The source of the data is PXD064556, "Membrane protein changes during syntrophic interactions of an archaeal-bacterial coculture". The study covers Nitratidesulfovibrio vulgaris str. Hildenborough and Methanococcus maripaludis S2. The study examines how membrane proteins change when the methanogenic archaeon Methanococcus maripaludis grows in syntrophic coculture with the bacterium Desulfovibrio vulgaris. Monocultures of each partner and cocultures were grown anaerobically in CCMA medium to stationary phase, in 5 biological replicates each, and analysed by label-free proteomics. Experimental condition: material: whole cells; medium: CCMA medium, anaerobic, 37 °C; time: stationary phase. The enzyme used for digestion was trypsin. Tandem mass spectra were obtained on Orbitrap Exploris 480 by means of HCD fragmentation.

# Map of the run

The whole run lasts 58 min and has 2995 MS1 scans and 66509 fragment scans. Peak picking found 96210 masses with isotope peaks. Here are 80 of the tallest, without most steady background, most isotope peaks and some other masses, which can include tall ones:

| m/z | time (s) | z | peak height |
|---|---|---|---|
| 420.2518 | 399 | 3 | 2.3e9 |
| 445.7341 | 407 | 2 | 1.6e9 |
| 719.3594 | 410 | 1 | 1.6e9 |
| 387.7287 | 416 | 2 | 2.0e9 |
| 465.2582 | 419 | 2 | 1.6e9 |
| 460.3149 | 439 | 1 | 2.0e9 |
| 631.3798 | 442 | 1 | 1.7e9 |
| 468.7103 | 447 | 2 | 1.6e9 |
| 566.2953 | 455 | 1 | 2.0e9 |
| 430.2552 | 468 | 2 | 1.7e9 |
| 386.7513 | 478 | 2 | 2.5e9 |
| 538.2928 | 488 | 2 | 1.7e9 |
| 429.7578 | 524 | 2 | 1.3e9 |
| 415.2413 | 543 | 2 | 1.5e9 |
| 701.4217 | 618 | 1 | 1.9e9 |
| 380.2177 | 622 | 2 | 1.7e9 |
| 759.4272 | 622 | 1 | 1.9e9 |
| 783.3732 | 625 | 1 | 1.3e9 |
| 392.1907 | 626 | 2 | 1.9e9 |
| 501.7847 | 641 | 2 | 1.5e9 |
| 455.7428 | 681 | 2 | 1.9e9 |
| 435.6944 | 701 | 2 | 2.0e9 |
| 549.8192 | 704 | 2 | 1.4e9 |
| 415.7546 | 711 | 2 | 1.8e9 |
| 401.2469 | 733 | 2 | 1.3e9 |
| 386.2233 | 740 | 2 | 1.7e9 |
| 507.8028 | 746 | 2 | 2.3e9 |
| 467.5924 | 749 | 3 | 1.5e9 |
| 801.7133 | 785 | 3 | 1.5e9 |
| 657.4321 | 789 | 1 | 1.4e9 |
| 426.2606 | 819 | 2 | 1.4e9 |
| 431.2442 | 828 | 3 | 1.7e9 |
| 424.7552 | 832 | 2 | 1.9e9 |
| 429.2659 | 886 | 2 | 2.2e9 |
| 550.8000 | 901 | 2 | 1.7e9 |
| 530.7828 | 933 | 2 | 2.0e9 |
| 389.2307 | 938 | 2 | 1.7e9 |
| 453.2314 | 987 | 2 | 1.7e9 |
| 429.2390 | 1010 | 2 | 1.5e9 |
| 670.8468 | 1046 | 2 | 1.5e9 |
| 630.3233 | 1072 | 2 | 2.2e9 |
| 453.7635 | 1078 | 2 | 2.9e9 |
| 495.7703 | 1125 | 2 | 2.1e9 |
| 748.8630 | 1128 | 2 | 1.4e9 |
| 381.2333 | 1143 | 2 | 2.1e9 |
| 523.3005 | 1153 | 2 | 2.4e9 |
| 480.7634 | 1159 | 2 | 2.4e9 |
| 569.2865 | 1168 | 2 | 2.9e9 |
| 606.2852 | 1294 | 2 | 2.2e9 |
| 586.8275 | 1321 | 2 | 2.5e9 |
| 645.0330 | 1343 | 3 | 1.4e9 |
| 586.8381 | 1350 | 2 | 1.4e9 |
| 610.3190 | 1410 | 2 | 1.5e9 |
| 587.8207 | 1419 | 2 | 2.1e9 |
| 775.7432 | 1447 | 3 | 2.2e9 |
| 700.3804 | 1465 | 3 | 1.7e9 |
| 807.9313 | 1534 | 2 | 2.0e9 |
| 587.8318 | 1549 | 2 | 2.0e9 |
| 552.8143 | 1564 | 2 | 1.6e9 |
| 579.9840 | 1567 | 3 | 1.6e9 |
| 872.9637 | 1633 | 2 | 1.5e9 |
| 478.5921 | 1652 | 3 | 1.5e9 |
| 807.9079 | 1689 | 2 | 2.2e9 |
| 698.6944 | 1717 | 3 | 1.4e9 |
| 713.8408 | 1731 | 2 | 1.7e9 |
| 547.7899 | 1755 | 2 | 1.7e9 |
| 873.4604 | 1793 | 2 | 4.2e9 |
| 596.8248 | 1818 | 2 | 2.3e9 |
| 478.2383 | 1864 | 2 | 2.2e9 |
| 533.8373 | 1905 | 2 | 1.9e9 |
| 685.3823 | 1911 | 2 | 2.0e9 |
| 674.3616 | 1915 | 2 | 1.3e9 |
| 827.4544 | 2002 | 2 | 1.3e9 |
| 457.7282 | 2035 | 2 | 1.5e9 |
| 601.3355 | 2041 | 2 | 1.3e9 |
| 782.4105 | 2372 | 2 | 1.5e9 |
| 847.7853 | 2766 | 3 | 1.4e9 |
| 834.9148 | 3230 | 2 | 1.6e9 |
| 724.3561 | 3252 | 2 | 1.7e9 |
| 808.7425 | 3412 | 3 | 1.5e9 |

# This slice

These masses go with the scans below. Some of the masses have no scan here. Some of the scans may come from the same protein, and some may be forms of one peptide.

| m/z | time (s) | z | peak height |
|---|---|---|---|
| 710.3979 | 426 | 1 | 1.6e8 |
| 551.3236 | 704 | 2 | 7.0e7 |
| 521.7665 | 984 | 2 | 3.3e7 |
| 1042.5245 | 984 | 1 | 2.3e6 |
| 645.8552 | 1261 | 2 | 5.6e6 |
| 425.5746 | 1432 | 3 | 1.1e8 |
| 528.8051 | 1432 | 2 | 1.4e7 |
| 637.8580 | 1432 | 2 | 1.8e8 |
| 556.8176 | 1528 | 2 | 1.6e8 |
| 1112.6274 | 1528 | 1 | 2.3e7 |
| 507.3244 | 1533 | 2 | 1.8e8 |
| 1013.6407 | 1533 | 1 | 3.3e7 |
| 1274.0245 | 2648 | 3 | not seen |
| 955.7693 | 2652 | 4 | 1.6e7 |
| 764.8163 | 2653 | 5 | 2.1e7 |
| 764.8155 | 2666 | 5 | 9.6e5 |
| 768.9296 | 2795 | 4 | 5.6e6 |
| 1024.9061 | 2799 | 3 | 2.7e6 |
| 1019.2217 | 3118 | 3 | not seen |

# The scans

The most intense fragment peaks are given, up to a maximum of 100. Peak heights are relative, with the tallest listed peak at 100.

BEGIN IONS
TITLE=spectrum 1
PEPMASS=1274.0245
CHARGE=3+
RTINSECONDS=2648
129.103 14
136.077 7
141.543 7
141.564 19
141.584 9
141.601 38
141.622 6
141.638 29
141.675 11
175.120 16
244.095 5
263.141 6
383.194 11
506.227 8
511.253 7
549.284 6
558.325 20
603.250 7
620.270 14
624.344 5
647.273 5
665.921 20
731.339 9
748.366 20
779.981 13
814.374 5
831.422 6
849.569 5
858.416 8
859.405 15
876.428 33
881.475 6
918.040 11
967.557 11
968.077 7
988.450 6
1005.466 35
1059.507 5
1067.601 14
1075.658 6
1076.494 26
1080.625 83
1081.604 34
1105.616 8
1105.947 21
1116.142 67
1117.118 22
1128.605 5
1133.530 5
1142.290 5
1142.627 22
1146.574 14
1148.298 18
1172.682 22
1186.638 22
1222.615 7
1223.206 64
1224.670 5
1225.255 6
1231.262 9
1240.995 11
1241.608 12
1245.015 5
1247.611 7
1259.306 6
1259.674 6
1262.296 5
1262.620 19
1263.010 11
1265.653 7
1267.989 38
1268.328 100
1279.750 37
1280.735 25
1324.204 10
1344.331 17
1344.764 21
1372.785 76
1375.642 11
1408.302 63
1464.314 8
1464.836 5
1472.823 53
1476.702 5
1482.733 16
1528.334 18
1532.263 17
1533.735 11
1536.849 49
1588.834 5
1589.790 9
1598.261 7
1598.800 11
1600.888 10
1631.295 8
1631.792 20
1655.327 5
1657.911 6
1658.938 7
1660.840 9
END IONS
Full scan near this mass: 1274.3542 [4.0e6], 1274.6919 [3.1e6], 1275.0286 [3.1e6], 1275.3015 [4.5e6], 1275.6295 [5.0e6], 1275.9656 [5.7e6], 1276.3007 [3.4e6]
Potential peptides:
1. VYDQNKQEAGEITLAPEVFEVEVRPEILHLVVR, probability 99%
Source protein: Large ribosomal subunit protein uL4 (rplD, Q72CH9, Nitratidesulfovibrio vulgaris)
Ions assigned: {"136.077": "immonium Y", "175.120": "y(1)", "244.095": "internal DQ", "263.141": "b(2)", "506.227": "b(4)", "603.250": "b(5)-NH3", "620.270": "b(5)", "665.921": "y(11)++", "731.339": "b(6)-NH3", "748.366": "b(6)", "779.981": "y(13)++", "849.569": "y(7)", "858.416": "b(7)-H2O", "859.405": "b(7)-NH3", "876.428": "b(7)", "918.040": "y(15)++", "967.557": "y(16)++", "988.450": "b(8)-NH3", "1005.466": "b(8)", "1075.658": "y(9)", "1076.494": "b(9)", "1080.625": "y(18)++", "1116.142": "y(19)++", "1133.530": "b(10)", "1148.298": "y(30)+++", "1172.682": "y(20)++", "1186.638": "y(31)+++", "1223.206": "y(21)++", "1240.995": "y(32)+++", "1268.328": "parent-NH3+++", "1279.750": "y(22)++", "1372.785": "y(24)++", "1375.642": "b(12)", "1408.302": "y(25)++", "1464.314": "y(26)-NH3++", "1472.823": "y(26)++", "1476.702": "b(13)", "1528.334": "y(27)-NH3++", "1536.849": "y(27)++", "1589.790": "b(14)", "1600.888": "y(28)++", "1657.911": "y(29)++", "1660.840": "b(15)"}

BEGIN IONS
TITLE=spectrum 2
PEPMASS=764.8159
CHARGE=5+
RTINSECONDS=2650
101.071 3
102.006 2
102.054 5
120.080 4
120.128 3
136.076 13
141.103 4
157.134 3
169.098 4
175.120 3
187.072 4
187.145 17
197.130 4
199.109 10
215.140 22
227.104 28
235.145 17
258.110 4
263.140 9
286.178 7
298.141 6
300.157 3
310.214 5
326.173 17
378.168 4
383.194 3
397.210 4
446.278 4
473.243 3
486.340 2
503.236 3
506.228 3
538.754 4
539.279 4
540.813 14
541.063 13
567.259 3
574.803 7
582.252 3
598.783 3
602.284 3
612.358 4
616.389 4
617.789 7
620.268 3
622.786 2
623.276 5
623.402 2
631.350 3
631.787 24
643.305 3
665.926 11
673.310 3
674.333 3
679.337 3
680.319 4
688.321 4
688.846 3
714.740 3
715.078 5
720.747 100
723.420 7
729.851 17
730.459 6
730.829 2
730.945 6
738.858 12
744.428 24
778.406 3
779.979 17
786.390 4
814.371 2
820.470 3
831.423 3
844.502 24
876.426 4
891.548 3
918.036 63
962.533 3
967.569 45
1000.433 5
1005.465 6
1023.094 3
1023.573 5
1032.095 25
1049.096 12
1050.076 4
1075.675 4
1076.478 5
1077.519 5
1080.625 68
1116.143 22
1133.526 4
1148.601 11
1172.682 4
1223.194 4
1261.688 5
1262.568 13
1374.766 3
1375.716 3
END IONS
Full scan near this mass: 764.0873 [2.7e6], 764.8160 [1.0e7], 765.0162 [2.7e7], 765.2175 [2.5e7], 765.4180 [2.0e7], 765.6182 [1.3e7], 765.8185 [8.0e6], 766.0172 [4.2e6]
The same neutral mass as scan 1, at another charge and at about the same time. The peaks in common include that scan's y(11)++, y(13)++, y(15)++, y(16)++, y(18)++, y(19)++, y(20)++ and y(21)++.
Potential peptides:
1. VYDQNKQEAGEITLAPEVFEVEVRPEILHLVVR, probability 99%
Source protein: Large ribosomal subunit protein uL4 (rplD, Q72CH9, Nitratidesulfovibrio vulgaris)
Ions assigned: {"101.071": "immonium Q", "102.054": "immonium E", "120.080": "immonium F", "136.076": "immonium Y", "141.103": "internal AP-CO", "169.098": "internal AP", "175.120": "y(1)", "187.072": "internal GE", "187.145": "internal IT-CO", "197.130": "internal IT-H2O", "199.109": "internal PE-CO", "215.140": "internal IT", "227.104": "internal PE", "235.145": "a(2)", "258.110": "internal QE", "263.140": "b(2)", "286.178": "internal TLA", "298.141": "internal APE", "300.157": "internal GEI", "326.173": "internal PEV", "378.168": "b(3)", "397.210": "internal APEV", "473.243": "internal PEVF", "486.340": "y(4)", "503.236": "b(8)++", "506.228": "b(4)", "538.754": "b(9)++", "567.259": "b(10)++", "602.284": "internal PEVFE", "612.358": "y(15)+++", "616.389": "y(10)++", "620.268": "b(5)", "622.786": "b(11)-H2O++", "623.276": "b(11)-NH3++", "623.402": "y(5)", "631.787": "b(11)++", "665.926": "y(11)++", "688.321": "b(12)++", "720.747": "y(18)+++", "729.851": "b(13)-H2O++", "738.858": "b(13)++", "744.428": "y(19)+++", "779.979": "y(13)++", "786.390": "b(14)-H2O++", "844.502": "y(14)++", "876.426": "b(7)", "918.036": "y(15)++", "967.569": "y(16)++", "1005.465": "b(8)", "1023.094": "y(17)-H2O++", "1023.573": "y(17)-NH3++", "1032.095": "y(17)++", "1075.675": "y(9)", "1080.625": "y(18)++", "1116.143": "y(19)++", "1133.526": "b(10)", "1172.682": "y(20)++", "1223.194": "y(21)++", "1262.568": "b(11)"}

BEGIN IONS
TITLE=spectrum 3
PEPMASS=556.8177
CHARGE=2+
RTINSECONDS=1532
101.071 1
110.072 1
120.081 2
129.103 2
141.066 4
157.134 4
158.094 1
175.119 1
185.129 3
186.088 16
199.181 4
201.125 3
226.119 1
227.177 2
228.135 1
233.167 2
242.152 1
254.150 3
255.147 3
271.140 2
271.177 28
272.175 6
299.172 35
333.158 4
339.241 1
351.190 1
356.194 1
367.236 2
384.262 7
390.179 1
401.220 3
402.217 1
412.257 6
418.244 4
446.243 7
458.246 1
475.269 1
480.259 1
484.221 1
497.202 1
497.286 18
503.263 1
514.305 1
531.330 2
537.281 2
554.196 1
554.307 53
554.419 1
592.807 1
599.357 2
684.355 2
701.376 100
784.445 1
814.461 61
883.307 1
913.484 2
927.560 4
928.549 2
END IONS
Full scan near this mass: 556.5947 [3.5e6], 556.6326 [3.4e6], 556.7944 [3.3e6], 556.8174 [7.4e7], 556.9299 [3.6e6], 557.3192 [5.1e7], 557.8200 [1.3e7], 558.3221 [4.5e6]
Potential peptides:
1. GGAIIFGPQPR, probability 99%
Source protein: Large ribosomal subunit protein uL4 (rplD, Q72CH9, Nitratidesulfovibrio vulgaris)
Ions assigned: {"101.071": "immonium Q", "120.081": "immonium F", "157.134": "internal AI-CO", "158.094": "a(3)", "175.119": "y(1)", "185.129": "internal AI", "186.088": "b(3)", "199.181": "internal II-CO", "226.119": "internal PQ", "227.177": "internal II", "242.152": "internal GAI", "255.147": "y(2)-NH3", "271.177": "a(4)", "272.175": "y(2)", "299.172": "b(4)", "351.190": "y(6)++", "384.262": "a(5)", "412.257": "b(5)", "480.259": "y(4)-NH3", "497.286": "y(4)", "537.281": "y(5)-NH3", "554.307": "y(5)", "684.355": "y(6)-NH3", "701.376": "y(6)", "814.461": "y(7)"}

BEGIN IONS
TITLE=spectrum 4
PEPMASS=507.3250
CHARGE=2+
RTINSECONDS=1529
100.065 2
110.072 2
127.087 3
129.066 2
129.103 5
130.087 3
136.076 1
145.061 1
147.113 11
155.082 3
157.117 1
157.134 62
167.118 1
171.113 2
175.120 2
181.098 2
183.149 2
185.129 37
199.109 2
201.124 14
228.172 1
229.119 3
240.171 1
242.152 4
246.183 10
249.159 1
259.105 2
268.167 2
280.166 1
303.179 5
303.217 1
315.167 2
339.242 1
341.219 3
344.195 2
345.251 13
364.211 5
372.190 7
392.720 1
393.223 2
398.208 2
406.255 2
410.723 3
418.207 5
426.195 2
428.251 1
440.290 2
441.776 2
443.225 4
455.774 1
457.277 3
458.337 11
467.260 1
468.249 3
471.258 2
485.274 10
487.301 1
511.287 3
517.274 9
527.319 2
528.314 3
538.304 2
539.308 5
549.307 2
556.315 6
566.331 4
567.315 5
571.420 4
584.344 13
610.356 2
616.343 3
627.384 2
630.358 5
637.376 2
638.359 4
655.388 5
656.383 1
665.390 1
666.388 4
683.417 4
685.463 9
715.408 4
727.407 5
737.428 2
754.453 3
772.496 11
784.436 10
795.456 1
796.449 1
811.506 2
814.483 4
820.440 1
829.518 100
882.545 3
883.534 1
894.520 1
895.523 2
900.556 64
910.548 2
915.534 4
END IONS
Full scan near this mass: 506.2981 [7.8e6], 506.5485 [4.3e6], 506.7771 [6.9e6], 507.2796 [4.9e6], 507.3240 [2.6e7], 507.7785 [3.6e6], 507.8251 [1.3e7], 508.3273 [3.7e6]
Potential peptides:
1. LAGSNLLVVK, probability 99%
Source protein: Large ribosomal subunit protein uL4 (rplD, Q72CH9, Nitratidesulfovibrio vulgaris)
Ions assigned: {"129.066": "internal AG", "129.103": "y(1)-H2O", "130.087": "y(1)-NH3", "145.061": "internal GS", "147.113": "y(1)", "157.134": "a(2)", "167.118": "b(2)-H2O", "185.129": "b(2)", "228.172": "y(2)-H2O", "242.152": "b(3)", "246.183": "y(2)", "259.105": "internal GSN", "315.167": "internal SNL", "341.219": "internal NLL", "345.251": "y(3)", "372.190": "internal GSNL", "406.255": "y(8)-H2O++", "428.251": "internal SNLL", "440.290": "internal NLLV", "441.776": "y(9)-H2O++", "443.225": "b(5)", "458.337": "y(4)", "528.314": "a(6)", "538.304": "b(6)-H2O", "556.315": "b(6)", "571.420": "y(5)", "685.463": "y(6)", "772.496": "y(7)", "811.506": "y(8)-H2O", "829.518": "y(8)", "882.545": "y(9)-H2O", "883.534": "y(9)-NH3", "900.556": "y(9)"}
Apparently also in the isolation window: DLGPLVDGAR, 2+, precursor 506.78. Ions: y(1) 175.120, b(2) 229.119, y(3) 303.179, y(4) 418.207, y(5) 517.274, y(6) 630.358, y(8) 784.436

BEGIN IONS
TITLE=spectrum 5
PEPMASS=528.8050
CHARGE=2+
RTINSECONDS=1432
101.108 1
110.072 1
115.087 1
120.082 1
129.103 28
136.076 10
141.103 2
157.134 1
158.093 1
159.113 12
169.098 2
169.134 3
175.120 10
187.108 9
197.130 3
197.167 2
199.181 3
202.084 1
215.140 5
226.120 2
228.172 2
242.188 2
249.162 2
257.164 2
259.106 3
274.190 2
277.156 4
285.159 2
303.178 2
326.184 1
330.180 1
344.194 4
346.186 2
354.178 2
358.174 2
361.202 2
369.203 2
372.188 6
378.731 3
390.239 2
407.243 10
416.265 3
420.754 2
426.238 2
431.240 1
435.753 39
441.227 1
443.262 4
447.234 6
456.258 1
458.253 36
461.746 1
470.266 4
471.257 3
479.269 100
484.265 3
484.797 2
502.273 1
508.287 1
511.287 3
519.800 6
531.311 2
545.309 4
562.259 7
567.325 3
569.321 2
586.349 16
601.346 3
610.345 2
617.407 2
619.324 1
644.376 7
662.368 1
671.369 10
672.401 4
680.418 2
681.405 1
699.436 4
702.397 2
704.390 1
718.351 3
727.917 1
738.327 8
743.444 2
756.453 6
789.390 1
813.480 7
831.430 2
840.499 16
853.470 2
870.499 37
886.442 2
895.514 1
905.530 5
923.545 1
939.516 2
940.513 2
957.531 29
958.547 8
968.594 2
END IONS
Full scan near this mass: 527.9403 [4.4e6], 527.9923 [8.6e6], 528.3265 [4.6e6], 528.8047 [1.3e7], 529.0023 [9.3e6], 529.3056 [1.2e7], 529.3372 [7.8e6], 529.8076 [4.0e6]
Potential peptides:
1. VSGGGLKPWR, probability 99%
Source protein: Large ribosomal subunit protein uL4 (rplD, Q72CH9, Nitratidesulfovibrio vulgaris)
Ions assigned: {"101.108": "immonium K", "158.093": "y(1)-NH3", "159.113": "a(2)", "169.098": "b(2)-H2O", "175.120": "y(1)", "187.108": "b(2)", "202.084": "internal SGG", "226.120": "b(3)-H2O", "242.188": "internal LK", "259.106": "internal SGGG", "285.159": "internal GGGL", "330.180": "a(5)", "358.174": "b(5)", "361.202": "y(2)", "378.731": "y(6)++", "407.243": "y(7)++", "435.753": "y(8)++", "441.227": "y(3)-NH3", "443.262": "a(6)", "458.253": "y(3)", "470.266": "y(9)-H2O++", "471.257": "b(6)", "479.269": "y(9)++", "519.800": "parent-H2O++", "569.321": "y(4)-NH3", "586.349": "y(4)", "699.436": "y(5)", "756.453": "y(6)", "813.480": "y(7)", "853.470": "y(8)-NH3", "870.499": "y(8)", "939.516": "y(9)-H2O", "940.513": "y(9)-NH3", "957.531": "y(9)"}

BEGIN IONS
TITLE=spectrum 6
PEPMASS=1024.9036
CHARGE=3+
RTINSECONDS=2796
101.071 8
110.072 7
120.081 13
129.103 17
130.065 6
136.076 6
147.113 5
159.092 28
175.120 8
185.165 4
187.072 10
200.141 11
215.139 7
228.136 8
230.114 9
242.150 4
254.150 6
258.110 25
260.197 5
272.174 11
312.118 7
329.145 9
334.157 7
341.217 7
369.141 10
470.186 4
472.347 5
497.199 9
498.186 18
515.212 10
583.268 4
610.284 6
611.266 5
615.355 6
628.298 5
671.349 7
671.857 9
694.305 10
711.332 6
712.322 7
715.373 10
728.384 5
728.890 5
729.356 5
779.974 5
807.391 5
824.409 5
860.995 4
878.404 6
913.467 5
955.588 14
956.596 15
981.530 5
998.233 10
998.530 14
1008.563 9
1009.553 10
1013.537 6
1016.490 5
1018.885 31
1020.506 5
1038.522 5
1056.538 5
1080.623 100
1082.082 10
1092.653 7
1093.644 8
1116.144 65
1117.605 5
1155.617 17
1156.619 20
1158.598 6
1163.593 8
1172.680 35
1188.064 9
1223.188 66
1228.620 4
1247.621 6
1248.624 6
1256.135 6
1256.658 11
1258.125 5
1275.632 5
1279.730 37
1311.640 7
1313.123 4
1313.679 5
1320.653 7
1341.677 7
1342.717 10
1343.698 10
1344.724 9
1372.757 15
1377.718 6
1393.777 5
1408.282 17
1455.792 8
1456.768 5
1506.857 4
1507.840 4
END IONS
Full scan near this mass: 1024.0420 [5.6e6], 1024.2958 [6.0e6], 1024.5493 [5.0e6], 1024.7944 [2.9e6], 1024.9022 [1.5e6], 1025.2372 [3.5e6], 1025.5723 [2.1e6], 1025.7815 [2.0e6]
Compared with scan 2, this peptide measures about 747.35 Da lighter. The peaks in common include scan 2's y(1), y(13)++, y(18)++, y(19)++, y(20)++ and y(21)++. Shifted by that mass: that scan's b(8) to 258.110 (b(2) here), b(11) to 515.212 (b(5) here).
Potential peptides:
1. QEAGEITLAPEVFEVEVRPEILHLVVR, probability 90%
Source protein: Large ribosomal subunit protein uL4 (rplD, Q72CH9, Nitratidesulfovibrio vulgaris)
Ions assigned: {"101.071": "a(1)", "110.072": "immonium H", "120.081": "immonium F", "175.120": "y(1)", "187.072": "internal GE", "215.139": "internal IT", "230.114": "a(2)", "258.110": "b(2)", "312.118": "b(3)-NH3", "329.145": "b(3)", "369.141": "b(4)-NH3", "497.199": "b(5)-H2O", "498.186": "b(5)-NH3", "515.212": "b(5)", "610.284": "b(6)-H2O", "611.266": "b(6)-NH3", "628.298": "b(6)", "711.332": "b(7)-H2O", "712.322": "b(7)-NH3", "779.974": "y(13)++", "824.409": "b(8)-H2O", "913.467": "b(9)", "1018.885": "parent-H2O+++", "1080.623": "y(18)++", "1116.144": "y(19)++", "1172.680": "y(20)++", "1223.188": "y(21)++", "1279.730": "y(22)++", "1372.757": "y(24)++", "1408.282": "y(25)++"}

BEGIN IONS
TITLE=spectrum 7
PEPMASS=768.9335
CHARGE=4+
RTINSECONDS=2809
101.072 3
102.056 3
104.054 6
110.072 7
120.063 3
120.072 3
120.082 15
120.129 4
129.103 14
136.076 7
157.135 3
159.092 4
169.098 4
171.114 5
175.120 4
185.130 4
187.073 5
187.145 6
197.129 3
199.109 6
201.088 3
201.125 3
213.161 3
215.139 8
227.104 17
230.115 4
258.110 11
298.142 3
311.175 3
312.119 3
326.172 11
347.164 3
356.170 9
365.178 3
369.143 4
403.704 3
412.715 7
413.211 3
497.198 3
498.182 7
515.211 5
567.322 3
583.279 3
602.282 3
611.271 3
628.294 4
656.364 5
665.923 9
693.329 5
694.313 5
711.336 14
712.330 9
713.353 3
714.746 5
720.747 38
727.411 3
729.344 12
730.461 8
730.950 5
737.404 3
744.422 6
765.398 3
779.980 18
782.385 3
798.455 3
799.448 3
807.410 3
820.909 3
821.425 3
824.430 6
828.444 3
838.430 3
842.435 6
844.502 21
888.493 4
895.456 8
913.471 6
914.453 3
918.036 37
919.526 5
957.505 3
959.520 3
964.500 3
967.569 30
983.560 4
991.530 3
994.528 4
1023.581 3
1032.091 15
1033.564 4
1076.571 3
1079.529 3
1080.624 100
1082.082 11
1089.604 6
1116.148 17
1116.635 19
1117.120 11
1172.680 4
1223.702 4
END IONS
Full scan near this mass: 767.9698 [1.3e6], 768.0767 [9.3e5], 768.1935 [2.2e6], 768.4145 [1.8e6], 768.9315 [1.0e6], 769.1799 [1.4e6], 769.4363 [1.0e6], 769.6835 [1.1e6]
The same neutral mass as scan 6, at another charge and at about the same time. Shared peaks include scan 6's b(5), b(6), b(9), y(1), y(13)++, y(18)++, y(19)++ and y(20)++.
Potential peptides:
1. QEAGEITLAPEVFEVEVRPEILHLVVR, probability 90%
Source protein: Large ribosomal subunit protein uL4 (rplD, Q72CH9, Nitratidesulfovibrio vulgaris)
Ions assigned: {"101.072": "a(1)", "102.056": "immonium E", "110.072": "immonium H", "120.082": "immonium F", "157.135": "internal LA-CO", "169.098": "internal AP", "175.120": "y(1)", "185.130": "internal LA", "187.073": "internal GE", "187.145": "internal IT-CO", "197.129": "internal IT-H2O", "199.109": "internal PE-CO", "201.088": "internal EA", "213.161": "internal LV", "215.139": "internal IT", "227.104": "internal PE", "230.115": "a(2)", "258.110": "b(2)", "298.142": "internal APE", "312.119": "b(3)-NH3", "326.172": "internal PEV", "369.143": "b(4)-NH3", "497.198": "b(5)-H2O", "498.182": "b(5)-NH3", "515.211": "b(5)", "602.282": "internal PEVFE", "611.271": "b(6)-NH3", "628.294": "b(6)", "665.923": "y(11)++", "711.336": "b(7)-H2O", "720.747": "y(18)+++", "729.344": "b(7)", "744.422": "y(19)+++", "779.980": "y(13)++", "824.430": "b(8)-H2O", "842.435": "b(8)", "844.502": "y(14)++", "895.456": "b(9)-H2O", "913.471": "b(9)", "918.036": "y(15)++", "967.569": "y(16)++", "1023.581": "y(17)-NH3++", "1032.091": "y(17)++", "1080.624": "y(18)++", "1116.148": "y(19)++", "1172.680": "y(20)++"}

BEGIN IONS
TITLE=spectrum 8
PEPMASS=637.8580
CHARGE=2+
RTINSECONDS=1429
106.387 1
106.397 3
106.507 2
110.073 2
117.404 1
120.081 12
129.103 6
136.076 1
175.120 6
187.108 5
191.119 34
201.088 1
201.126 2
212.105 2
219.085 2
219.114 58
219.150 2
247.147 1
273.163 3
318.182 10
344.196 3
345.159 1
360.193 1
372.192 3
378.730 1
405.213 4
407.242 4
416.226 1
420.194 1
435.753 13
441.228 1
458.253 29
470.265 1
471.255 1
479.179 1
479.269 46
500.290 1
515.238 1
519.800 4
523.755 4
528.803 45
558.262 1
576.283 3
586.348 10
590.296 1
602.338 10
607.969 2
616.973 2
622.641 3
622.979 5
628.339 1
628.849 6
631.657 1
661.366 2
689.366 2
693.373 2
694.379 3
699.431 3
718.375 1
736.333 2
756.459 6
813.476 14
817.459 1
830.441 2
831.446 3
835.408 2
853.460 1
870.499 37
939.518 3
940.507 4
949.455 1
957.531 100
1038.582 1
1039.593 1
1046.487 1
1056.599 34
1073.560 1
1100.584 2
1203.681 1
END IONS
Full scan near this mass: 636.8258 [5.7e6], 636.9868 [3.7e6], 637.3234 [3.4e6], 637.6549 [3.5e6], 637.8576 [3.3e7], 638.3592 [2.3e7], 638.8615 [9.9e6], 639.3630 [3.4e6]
Relative to scan 5, the neutral mass is about 218.11 Da heavier. The two peak together, so the shorter may have broken off the longer in the ion source. Shared peaks include scan 5's y(6), y(6)++, y(7), y(7)++, y(8), y(8)++, y(9) and y(9)++. Moved by the same mass: scan 5's b(2) to 405.213 (b(4) here), b(5) to 576.283 (b(7) here), b(6) to 689.366 (b(8) here).
Potential peptides:
1. AFVSGGGLKPWR, probability 99%
Source protein: Large ribosomal subunit protein uL4 (rplD, Q72CH9, Nitratidesulfovibrio vulgaris)
Ions assigned: {"120.081": "immonium F", "175.120": "y(1)", "187.108": "internal VS", "191.119": "a(2)", "219.114": "b(2)", "219.150": "internal FV-CO", "247.147": "internal FV", "318.182": "b(3)", "378.730": "y(6)++", "405.213": "b(4)", "407.242": "y(7)++", "435.753": "y(8)++", "441.228": "y(3)-NH3", "458.253": "y(3)", "470.265": "y(9)-H2O++", "479.269": "y(9)++", "519.800": "y(10)-H2O++", "528.803": "y(10)++", "576.283": "b(7)", "586.348": "y(4)", "602.338": "y(11)++", "628.849": "parent-H2O++", "661.366": "a(8)", "689.366": "b(8)", "699.431": "y(5)", "756.459": "y(6)", "813.476": "y(7)", "817.459": "b(9)", "870.499": "y(8)", "939.518": "y(9)-H2O", "940.507": "y(9)-NH3", "957.531": "y(9)", "1038.582": "y(10)-H2O", "1039.593": "y(10)-H2O M+1", "1056.599": "y(10)", "1100.584": "b(11)"}

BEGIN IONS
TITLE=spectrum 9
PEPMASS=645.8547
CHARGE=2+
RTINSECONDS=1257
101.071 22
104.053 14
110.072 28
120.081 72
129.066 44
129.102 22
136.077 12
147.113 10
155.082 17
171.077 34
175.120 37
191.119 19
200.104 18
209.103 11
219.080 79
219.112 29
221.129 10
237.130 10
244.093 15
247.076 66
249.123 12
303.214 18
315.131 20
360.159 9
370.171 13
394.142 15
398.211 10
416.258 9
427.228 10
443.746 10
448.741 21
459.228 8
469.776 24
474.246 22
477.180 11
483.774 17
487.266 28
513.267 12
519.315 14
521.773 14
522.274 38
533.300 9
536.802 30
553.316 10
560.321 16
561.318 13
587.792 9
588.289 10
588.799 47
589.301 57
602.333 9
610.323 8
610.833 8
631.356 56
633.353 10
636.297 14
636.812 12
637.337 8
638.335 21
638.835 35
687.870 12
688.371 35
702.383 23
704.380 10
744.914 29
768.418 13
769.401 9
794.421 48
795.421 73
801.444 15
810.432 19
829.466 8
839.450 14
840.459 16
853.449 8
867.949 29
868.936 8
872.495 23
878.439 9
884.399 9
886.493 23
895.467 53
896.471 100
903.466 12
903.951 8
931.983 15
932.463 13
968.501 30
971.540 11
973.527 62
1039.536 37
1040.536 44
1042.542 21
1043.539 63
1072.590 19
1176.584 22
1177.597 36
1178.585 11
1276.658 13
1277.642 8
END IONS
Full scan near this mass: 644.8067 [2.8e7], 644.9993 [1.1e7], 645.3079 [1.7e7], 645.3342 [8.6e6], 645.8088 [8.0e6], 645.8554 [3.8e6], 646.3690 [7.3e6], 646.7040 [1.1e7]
Relative to scan 8, this peptide measures about 15.99 Da heavier. Shared peaks include scan 8's b(2) and y(1). Shifted by that mass, divided by the ion's charge: scan 8's y(3) to 474.246, y(4) to 602.333, y(7) to 829.466, y(8) to 886.493, y(8)++ to 443.746.
Potential peptides:
1. AFVSGGGLKPW(ox)R, probability 65%
2. AFVSGGGLKP(ox)WR, probability 10%
Source protein: Large ribosomal subunit protein uL4 (rplD, Q72CH9, Nitratidesulfovibrio vulgaris), if the peptide is right
Ions assigned under the best match: {"120.081": "immonium F", "175.120": "y(1)", "191.119": "a(2)", "219.112": "b(2)", "443.746": "y(8)++", "474.246": "y(3)", "487.266": "y(9)++", "536.802": "y(10)++", "602.333": "y(4)", "610.323": "y(11)++", "637.337": "parent-NH3++", "829.466": "y(7)", "886.493": "y(8)", "973.527": "y(9)", "1072.590": "y(10)"}

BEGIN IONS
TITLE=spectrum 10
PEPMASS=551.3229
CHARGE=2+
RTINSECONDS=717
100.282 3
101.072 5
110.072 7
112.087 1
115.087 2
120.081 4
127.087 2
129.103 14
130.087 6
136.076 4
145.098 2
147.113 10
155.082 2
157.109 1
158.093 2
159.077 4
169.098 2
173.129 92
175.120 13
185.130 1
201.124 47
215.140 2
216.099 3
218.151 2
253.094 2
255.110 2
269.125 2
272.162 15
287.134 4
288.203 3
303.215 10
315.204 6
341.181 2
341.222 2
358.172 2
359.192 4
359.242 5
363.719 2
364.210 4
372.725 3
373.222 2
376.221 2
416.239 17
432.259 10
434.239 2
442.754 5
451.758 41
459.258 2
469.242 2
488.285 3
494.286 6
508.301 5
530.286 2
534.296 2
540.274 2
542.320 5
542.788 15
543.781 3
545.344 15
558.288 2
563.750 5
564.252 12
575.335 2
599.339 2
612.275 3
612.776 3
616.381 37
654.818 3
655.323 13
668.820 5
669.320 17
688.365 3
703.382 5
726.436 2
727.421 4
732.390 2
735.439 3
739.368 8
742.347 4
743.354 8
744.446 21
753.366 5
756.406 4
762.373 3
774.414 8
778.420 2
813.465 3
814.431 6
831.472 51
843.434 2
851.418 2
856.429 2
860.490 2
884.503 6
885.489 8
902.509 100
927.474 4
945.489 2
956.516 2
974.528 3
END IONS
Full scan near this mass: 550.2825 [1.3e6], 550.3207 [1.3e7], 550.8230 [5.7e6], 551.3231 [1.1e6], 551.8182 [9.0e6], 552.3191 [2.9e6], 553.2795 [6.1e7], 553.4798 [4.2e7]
Potential peptides:
1. GTGRARAGSIR, probability 60%
Source protein: Large ribosomal subunit protein uL4 (rplD, Q72CH9, Nitratidesulfovibrio vulgaris), if the peptide is right
Ions assigned: {"112.087": "immonium R-NH3", "157.109": "y(1)-H2O", "158.093": "y(1)-NH3", "159.077": "b(2)", "175.120": "y(1)", "216.099": "b(3)", "288.203": "y(2)", "432.259": "y(4)", "599.339": "b(6)", "814.431": "b(9)"}

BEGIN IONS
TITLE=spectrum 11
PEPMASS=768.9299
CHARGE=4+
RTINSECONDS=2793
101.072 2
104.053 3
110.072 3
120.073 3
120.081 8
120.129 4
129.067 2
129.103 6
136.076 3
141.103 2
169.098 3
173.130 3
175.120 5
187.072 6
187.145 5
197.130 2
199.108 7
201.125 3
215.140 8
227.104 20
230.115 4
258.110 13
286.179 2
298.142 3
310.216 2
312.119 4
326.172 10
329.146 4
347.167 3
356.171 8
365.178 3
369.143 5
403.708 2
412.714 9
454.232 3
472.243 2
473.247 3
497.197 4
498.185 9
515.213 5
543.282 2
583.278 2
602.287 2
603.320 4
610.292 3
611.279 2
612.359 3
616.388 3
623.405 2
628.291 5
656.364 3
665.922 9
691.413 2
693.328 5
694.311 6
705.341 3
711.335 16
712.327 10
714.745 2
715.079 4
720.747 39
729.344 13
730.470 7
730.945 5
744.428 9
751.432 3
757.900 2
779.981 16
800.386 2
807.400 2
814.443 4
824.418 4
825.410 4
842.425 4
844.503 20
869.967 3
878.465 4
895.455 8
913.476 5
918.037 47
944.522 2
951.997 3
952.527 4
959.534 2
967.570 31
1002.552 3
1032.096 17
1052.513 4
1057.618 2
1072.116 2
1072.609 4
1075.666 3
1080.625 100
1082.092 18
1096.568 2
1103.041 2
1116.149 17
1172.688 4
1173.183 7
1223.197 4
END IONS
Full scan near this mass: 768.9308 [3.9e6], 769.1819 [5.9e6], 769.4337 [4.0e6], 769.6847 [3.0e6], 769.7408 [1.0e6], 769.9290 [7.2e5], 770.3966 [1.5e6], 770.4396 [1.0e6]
The same neutral mass as scan 6, in a different charge state and at about the same time. The peaks in common include that scan's b(6), b(9), y(1), y(13)++, y(18)++, y(19)++, y(20)++ and y(21)++.
Potential peptides:
1. QEAGEITLAPEVFEVEVRPEILHLVVR, probability 99%
Source protein: Large ribosomal subunit protein uL4 (rplD, Q72CH9, Nitratidesulfovibrio vulgaris)
Ions assigned: {"101.072": "a(1)", "110.072": "immonium H", "120.081": "immonium F", "129.067": "internal AG", "141.103": "internal AP-CO", "169.098": "internal AP", "175.120": "y(1)", "187.072": "internal GE", "187.145": "internal IT-CO", "197.130": "internal IT-H2O", "199.108": "internal PE-CO", "215.140": "internal IT", "227.104": "internal PE", "230.115": "a(2)", "258.110": "b(2)", "286.179": "internal TLA", "298.142": "internal APE", "312.119": "b(3)-NH3", "326.172": "internal PEV", "329.146": "b(3)", "369.143": "b(4)-NH3", "497.197": "b(5)-H2O", "498.185": "b(5)-NH3", "515.213": "b(5)", "602.287": "internal PEVFE", "610.292": "b(6)-H2O", "611.279": "b(6)-NH3", "612.359": "y(15)+++", "616.388": "y(10)++", "623.405": "y(5)", "628.291": "b(6)", "665.922": "y(11)++", "711.335": "b(7)-H2O", "712.327": "b(7)-NH3", "720.747": "y(18)+++", "729.344": "b(7)", "744.428": "y(19)+++", "779.981": "y(13)++", "824.418": "b(8)-H2O", "825.410": "b(8)-NH3", "842.425": "b(8)", "844.503": "y(14)++", "895.455": "b(9)-H2O", "913.476": "b(9)", "918.037": "y(15)++", "967.570": "y(16)++", "1032.096": "y(17)++", "1072.116": "y(18)-NH3++", "1072.609": "y(18)-NH3++ M+1", "1075.666": "y(9)", "1080.625": "y(18)++", "1116.149": "y(19)++", "1172.688": "y(20)++", "1173.183": "y(20)++ M+1", "1223.197": "y(21)++"}

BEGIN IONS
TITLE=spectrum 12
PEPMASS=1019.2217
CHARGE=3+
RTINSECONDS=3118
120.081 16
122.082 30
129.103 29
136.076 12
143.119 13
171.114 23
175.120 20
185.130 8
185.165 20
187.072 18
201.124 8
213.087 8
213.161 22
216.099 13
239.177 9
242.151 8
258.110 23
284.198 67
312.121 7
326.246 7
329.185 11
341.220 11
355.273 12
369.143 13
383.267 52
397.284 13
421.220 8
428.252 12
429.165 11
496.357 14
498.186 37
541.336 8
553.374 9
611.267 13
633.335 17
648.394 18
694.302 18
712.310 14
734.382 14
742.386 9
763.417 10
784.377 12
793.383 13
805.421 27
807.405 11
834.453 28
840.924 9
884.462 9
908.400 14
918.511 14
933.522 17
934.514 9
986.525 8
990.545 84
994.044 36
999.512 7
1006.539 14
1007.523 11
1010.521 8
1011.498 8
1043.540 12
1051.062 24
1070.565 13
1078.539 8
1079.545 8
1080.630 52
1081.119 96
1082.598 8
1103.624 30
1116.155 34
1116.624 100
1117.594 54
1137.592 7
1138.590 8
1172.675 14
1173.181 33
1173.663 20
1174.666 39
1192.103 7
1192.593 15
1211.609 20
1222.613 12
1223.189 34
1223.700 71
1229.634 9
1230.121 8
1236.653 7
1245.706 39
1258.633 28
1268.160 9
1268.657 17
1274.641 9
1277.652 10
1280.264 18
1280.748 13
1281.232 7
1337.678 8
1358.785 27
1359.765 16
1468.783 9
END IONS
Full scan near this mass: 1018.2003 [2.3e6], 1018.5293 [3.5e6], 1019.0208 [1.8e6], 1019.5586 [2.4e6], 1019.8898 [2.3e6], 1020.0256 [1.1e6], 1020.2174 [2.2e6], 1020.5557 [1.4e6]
Against scan 6, this peptide measures about 17.05 Da lighter. Recurring here: scan 6's y(1), y(18)++, y(19)++, y(20)++ and y(21)++. Moved by the same mass: that scan's b(6) to 611.267.
Potential peptides:
1. (pyro)-QEAGEITLAPEVFEVEVRPEILHLVVR, probability 90%
Source protein: Large ribosomal subunit protein uL4 (rplD, Q72CH9, Nitratidesulfovibrio vulgaris)
Ions assigned: {"120.081": "immonium F", "175.120": "y(1)", "213.087": "a(2)", "312.121": "b(3)", "369.143": "b(4)", "498.186": "b(5)", "611.267": "b(6)", "694.302": "b(7)-H2O", "712.310": "b(7)", "807.405": "b(8)-H2O", "1080.630": "y(18)++", "1116.155": "y(19)++", "1172.675": "y(20)++", "1173.181": "y(20)++ M+1", "1223.189": "y(21)++", "1223.700": "y(21)++ M+1"}

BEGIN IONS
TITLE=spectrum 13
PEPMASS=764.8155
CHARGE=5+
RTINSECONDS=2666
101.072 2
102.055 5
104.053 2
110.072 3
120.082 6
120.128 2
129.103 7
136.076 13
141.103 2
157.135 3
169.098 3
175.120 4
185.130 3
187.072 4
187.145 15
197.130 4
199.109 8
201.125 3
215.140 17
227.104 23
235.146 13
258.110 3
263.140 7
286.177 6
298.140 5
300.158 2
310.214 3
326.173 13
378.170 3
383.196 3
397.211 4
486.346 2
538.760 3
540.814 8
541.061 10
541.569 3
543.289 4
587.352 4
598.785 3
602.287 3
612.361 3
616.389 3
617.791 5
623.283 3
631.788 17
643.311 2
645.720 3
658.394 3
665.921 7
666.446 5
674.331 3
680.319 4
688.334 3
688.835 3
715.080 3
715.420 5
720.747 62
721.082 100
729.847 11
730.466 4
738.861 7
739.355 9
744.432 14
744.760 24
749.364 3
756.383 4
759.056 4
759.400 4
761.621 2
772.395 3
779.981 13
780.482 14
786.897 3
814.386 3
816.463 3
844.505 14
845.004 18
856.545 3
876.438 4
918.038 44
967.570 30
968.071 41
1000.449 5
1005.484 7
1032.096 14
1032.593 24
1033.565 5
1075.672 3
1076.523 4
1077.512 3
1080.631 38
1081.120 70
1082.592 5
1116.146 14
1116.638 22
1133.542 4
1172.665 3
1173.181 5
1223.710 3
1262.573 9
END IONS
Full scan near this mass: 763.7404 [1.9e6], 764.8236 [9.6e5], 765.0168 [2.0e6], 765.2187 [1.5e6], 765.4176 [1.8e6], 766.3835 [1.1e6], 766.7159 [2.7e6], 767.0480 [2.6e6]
Same precursor as scan 2 and at about the same time. Recurring here: scan 2's y(15)+++, y(16)++, y(17)++, y(18)++, y(18)+++, y(19)++, y(19)+++ and y(20)++.
Potential peptides:
1. VYDQNKQEAGEITLAPEVFEVEVRPEILHLVVR, probability 99%
Source protein: Large ribosomal subunit protein uL4 (rplD, Q72CH9, Nitratidesulfovibrio vulgaris)
Ions assigned: {"101.072": "immonium Q", "102.055": "immonium E", "110.072": "immonium H", "120.082": "immonium F", "136.076": "immonium Y", "175.120": "y(1)", "235.146": "a(2)", "258.110": "internal EAG", "263.140": "b(2)", "286.177": "internal TLA", "298.140": "internal APE", "300.158": "internal GEI", "326.173": "internal PEV", "378.170": "b(3)", "397.211": "internal APEV", "486.346": "y(4)", "538.760": "b(9)++", "602.287": "internal PEVFE", "612.361": "y(15)+++", "616.389": "y(10)++", "623.283": "b(11)-NH3++", "631.788": "b(11)++", "665.921": "y(11)++", "688.334": "b(12)++", "688.835": "b(12)++ M+1", "720.747": "y(18)+++", "721.082": "y(18)+++ M+1", "729.847": "b(13)-H2O++", "738.861": "b(13)++", "744.432": "y(19)+++", "744.760": "y(19)+++ M+1", "779.981": "y(13)++", "780.482": "y(13)++ M+1", "786.897": "b(14)-NH3++", "844.505": "y(14)++", "845.004": "y(14)++ M+1", "876.438": "b(7)", "918.038": "y(15)++", "967.570": "y(16)++", "968.071": "y(16)++ M+1", "1005.484": "b(8)", "1032.096": "y(17)++", "1032.593": "y(17)++ M+1", "1075.672": "y(9)", "1076.523": "b(9)", "1080.631": "y(18)++", "1116.146": "y(19)++", "1116.638": "y(19)++ M+1", "1133.542": "b(10)", "1172.665": "y(20)++", "1262.573": "b(11)"}

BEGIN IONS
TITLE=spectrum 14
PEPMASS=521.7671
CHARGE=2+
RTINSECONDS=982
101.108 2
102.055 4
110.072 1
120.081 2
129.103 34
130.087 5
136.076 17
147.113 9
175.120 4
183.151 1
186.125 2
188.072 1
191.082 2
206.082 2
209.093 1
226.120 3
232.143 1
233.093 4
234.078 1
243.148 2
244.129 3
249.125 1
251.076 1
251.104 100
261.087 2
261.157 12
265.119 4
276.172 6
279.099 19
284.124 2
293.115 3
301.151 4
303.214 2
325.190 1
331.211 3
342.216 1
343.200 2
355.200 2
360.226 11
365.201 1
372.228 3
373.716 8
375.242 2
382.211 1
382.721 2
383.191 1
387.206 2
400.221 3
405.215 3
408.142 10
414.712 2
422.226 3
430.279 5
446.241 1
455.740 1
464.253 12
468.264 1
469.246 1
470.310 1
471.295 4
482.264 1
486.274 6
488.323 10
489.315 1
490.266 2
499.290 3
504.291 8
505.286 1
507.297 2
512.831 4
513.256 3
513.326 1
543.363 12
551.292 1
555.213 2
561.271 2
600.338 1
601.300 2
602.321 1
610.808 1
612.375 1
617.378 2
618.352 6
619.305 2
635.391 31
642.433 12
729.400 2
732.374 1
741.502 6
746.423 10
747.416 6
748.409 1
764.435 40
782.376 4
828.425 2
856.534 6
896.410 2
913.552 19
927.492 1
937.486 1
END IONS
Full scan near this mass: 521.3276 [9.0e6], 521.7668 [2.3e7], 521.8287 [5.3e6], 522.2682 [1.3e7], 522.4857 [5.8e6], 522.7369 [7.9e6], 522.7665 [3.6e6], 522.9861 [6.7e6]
Potential peptides:
1. DYEFKVNK, probability 99%
Source protein: Large ribosomal subunit protein uL4 (rplD, Q72CH9, Nitratidesulfovibrio vulgaris)
Ions assigned: {"101.108": "immonium K", "102.055": "immonium E", "120.081": "immonium F", "129.103": "y(1)-H2O", "130.087": "y(1)-NH3", "136.076": "immonium Y", "147.113": "y(1)", "243.148": "y(2)-H2O", "244.129": "y(2)-NH3", "251.104": "a(2)", "261.087": "b(2)-H2O", "261.157": "y(2)", "265.119": "internal YE-CO", "276.172": "internal FK", "279.099": "b(2)", "293.115": "internal YE", "342.216": "y(3)-H2O", "343.200": "y(3)-NH3", "360.226": "y(3)", "373.716": "y(6)-H2O++", "375.242": "internal FKV", "382.721": "y(6)++", "387.206": "internal EFK-H2O", "405.215": "internal EFK", "408.142": "b(3)", "455.740": "y(7)-NH3++", "464.253": "y(7)++", "470.310": "y(4)-H2O", "471.295": "y(4)-NH3", "488.323": "y(4)", "513.256": "parent-NH3++", "555.213": "b(4)", "635.391": "y(5)", "746.423": "y(6)-H2O", "764.435": "y(6)", "782.376": "b(6)", "927.492": "y(7)"}
Apparently also in the isolation window: KGDVVLVVGR, 2+, precursor 521.33. Ions: y(1) 175.120, b(2) 186.125, y(2) 232.143, b(3) 301.151, y(3) 331.211, b(4) 400.221, y(4) 430.279, b(5) 499.290, y(5) 543.363, b(6) 612.375, y(6) 642.433, y(7) 741.502, y(8) 856.534, y(9) 913.552

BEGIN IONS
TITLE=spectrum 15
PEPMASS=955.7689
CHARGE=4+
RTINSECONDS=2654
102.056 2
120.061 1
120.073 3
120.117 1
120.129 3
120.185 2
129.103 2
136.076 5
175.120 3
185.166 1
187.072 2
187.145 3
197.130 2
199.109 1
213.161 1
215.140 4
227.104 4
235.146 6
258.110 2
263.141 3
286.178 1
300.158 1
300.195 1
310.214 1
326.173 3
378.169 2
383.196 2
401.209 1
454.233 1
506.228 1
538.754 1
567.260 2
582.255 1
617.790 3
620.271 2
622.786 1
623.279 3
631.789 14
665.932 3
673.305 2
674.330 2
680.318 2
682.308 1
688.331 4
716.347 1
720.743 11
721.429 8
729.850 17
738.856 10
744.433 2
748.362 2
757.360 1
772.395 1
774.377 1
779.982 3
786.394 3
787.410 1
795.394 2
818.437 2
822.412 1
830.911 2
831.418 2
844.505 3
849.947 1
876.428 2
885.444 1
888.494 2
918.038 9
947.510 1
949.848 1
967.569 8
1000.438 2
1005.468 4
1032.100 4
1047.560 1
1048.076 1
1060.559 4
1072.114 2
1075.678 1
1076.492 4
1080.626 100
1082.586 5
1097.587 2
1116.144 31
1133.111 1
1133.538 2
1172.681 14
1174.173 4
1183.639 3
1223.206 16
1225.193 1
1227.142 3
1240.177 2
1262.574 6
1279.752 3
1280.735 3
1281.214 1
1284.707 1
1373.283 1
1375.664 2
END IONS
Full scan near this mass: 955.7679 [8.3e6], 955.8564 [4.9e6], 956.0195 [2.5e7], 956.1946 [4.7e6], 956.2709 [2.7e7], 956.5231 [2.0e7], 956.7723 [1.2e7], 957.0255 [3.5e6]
The same neutral mass as scan 2, in a different charge state and at about the same time. Recurring here: that scan's y(16)++, y(17)++, y(18)++, y(18)+++, y(19)++, y(19)+++, y(20)++ and y(21)++.
Potential peptides:
1. VYDQNKQEAGEITLAPEVFEVEVRPEILHLVVR, probability 99%
Source protein: Large ribosomal subunit protein uL4 (rplD, Q72CH9, Nitratidesulfovibrio vulgaris)
Ions assigned: {"102.056": "immonium E", "136.076": "immonium Y", "175.120": "y(1)", "185.166": "internal LV-CO", "187.072": "internal GE", "187.145": "internal IT-CO", "197.130": "internal IT-H2O", "199.109": "internal PE-CO", "213.161": "internal LV", "215.140": "internal IT", "227.104": "internal PE", "235.146": "a(2)", "258.110": "internal QE", "263.141": "b(2)", "286.178": "internal TLA", "300.158": "internal GEI", "326.173": "internal PEV", "378.169": "b(3)", "401.209": "internal GEIT", "506.228": "b(4)", "538.754": "b(9)++", "567.260": "b(10)++", "620.271": "b(5)", "622.786": "b(11)-H2O++", "623.279": "b(11)-NH3++", "631.789": "b(11)++", "665.932": "y(11)++", "688.331": "b(12)++", "720.743": "y(18)+++", "721.429": "y(12)-H2O++", "729.850": "b(13)-H2O++", "738.856": "b(13)++", "744.433": "y(19)+++", "748.362": "b(6)", "779.982": "y(13)++", "786.394": "b(14)-H2O++", "795.394": "b(14)++", "822.412": "b(15)-NH3++", "830.911": "b(15)++", "831.418": "b(15)++ M+1", "844.505": "y(14)++", "876.428": "b(7)", "918.038": "y(15)++", "967.569": "y(16)++", "1005.468": "b(8)", "1032.100": "y(17)++", "1072.114": "y(18)-NH3++", "1075.678": "y(9)", "1076.492": "b(9)", "1080.626": "y(18)++", "1116.144": "y(19)++", "1133.538": "b(10)", "1172.681": "y(20)++", "1223.206": "y(21)++", "1262.574": "b(11)", "1279.752": "y(22)++", "1375.664": "b(12)"}

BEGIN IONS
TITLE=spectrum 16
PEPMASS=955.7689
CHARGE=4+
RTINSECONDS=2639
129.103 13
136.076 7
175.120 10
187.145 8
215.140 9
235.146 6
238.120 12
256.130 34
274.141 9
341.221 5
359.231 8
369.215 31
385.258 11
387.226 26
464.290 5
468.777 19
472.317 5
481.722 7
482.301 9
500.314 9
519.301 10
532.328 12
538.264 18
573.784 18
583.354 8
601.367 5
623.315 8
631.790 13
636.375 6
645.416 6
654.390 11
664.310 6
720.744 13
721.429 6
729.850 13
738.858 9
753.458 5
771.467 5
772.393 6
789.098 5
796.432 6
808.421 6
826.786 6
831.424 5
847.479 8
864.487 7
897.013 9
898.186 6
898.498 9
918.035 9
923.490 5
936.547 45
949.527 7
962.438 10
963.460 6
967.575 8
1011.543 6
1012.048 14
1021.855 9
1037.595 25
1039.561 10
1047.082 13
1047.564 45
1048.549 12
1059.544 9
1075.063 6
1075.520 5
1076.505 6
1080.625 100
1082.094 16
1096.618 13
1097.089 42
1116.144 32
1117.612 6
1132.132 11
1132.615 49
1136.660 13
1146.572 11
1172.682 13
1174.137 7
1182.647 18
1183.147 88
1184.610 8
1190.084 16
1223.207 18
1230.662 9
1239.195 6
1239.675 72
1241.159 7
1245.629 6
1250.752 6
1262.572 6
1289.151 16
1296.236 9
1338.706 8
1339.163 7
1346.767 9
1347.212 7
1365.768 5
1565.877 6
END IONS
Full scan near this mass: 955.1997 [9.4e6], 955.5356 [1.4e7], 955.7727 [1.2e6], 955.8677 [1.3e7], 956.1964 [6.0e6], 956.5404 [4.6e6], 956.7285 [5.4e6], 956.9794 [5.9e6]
The same precursor as scan 15 and at about the same time. Shared peaks include that scan's y(1), y(15)++, y(16)++, y(18)++, y(18)+++, y(19)++, y(20)++ and y(21)++.
Potential peptides:
1. VYDQNKQEAGEITLAPEVFEVEVRPEILHLVVR, probability 90%
Source protein: Large ribosomal subunit protein uL4 (rplD, Q72CH9, Nitratidesulfovibrio vulgaris)
Ions assigned: {"136.076": "immonium Y", "175.120": "y(1)", "235.146": "a(2)", "359.231": "y(9)+++", "631.790": "b(11)++", "720.744": "y(18)+++", "721.429": "y(12)-H2O++", "729.850": "b(13)-H2O++", "738.858": "b(13)++", "771.467": "y(13)-NH3++", "918.035": "y(15)++", "967.575": "y(16)++", "1076.505": "b(9)", "1080.625": "y(18)++", "1116.144": "y(19)++", "1172.682": "y(20)++", "1223.207": "y(21)++", "1245.629": "b(22)++", "1262.572": "b(11)"}
Apparently also in the isolation window: ATTILTAVADDVKAEDIVTPGHIFPLR, 3+, precursor 955.19. Ions: b(3) 274.141, y(3) 385.258, b(4) 387.226, b(5) 500.314, y(4) 532.328, y(5) 645.416, y(8) 936.547, y(9) 1037.595, y(10) 1136.660

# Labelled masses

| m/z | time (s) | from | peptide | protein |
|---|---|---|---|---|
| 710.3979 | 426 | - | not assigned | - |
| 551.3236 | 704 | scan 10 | GTGRARAGSIR (uncertain) | rplD, if the peptide is right |
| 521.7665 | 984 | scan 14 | DYEFKVNK | rplD |
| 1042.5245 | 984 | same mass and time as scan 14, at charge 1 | DYEFKVNK | rplD |
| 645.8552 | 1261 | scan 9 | AFVSGGGLKPW(ox)R (uncertain) | rplD, if the peptide is right |
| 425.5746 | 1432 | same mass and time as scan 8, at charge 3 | AFVSGGGLKPWR | rplD |
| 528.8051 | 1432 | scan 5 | VSGGGLKPWR | rplD |
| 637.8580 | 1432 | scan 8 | AFVSGGGLKPWR | rplD |
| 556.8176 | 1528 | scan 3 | GGAIIFGPQPR | rplD |
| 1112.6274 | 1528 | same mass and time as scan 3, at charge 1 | GGAIIFGPQPR | rplD |
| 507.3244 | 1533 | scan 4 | LAGSNLLVVK | rplD |
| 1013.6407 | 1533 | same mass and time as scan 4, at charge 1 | LAGSNLLVVK | rplD |
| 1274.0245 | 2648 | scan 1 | VYDQNKQEAGEITLAPEVFEVEVRPEILHLVVR | rplD |
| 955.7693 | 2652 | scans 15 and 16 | VYDQNKQEAGEITLAPEVFEVEVRPEILHLVVR | rplD |
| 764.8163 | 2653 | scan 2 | VYDQNKQEAGEITLAPEVFEVEVRPEILHLVVR | rplD |
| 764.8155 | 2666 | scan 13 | VYDQNKQEAGEITLAPEVFEVEVRPEILHLVVR | rplD |
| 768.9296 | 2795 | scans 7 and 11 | QEAGEITLAPEVFEVEVRPEILHLVVR | rplD |
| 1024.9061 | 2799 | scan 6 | QEAGEITLAPEVFEVEVRPEILHLVVR | rplD |
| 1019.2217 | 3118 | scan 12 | (pyro)-QEAGEITLAPEVFEVEVRPEILHLVVR | rplD |

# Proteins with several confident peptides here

- Scans 1, 2, 3, 4, 5, 6, 7, 8, 11, 12, 13, 14, 15 and 16: 7 peptides of Large ribosomal subunit protein uL4 (rplD, Q72CH9, Nitratidesulfovibrio vulgaris). These scans cover residues 6-38, 55-66, 85-103 and 118-127 of its 206 residues. Scans 9 and 10 may belong here too.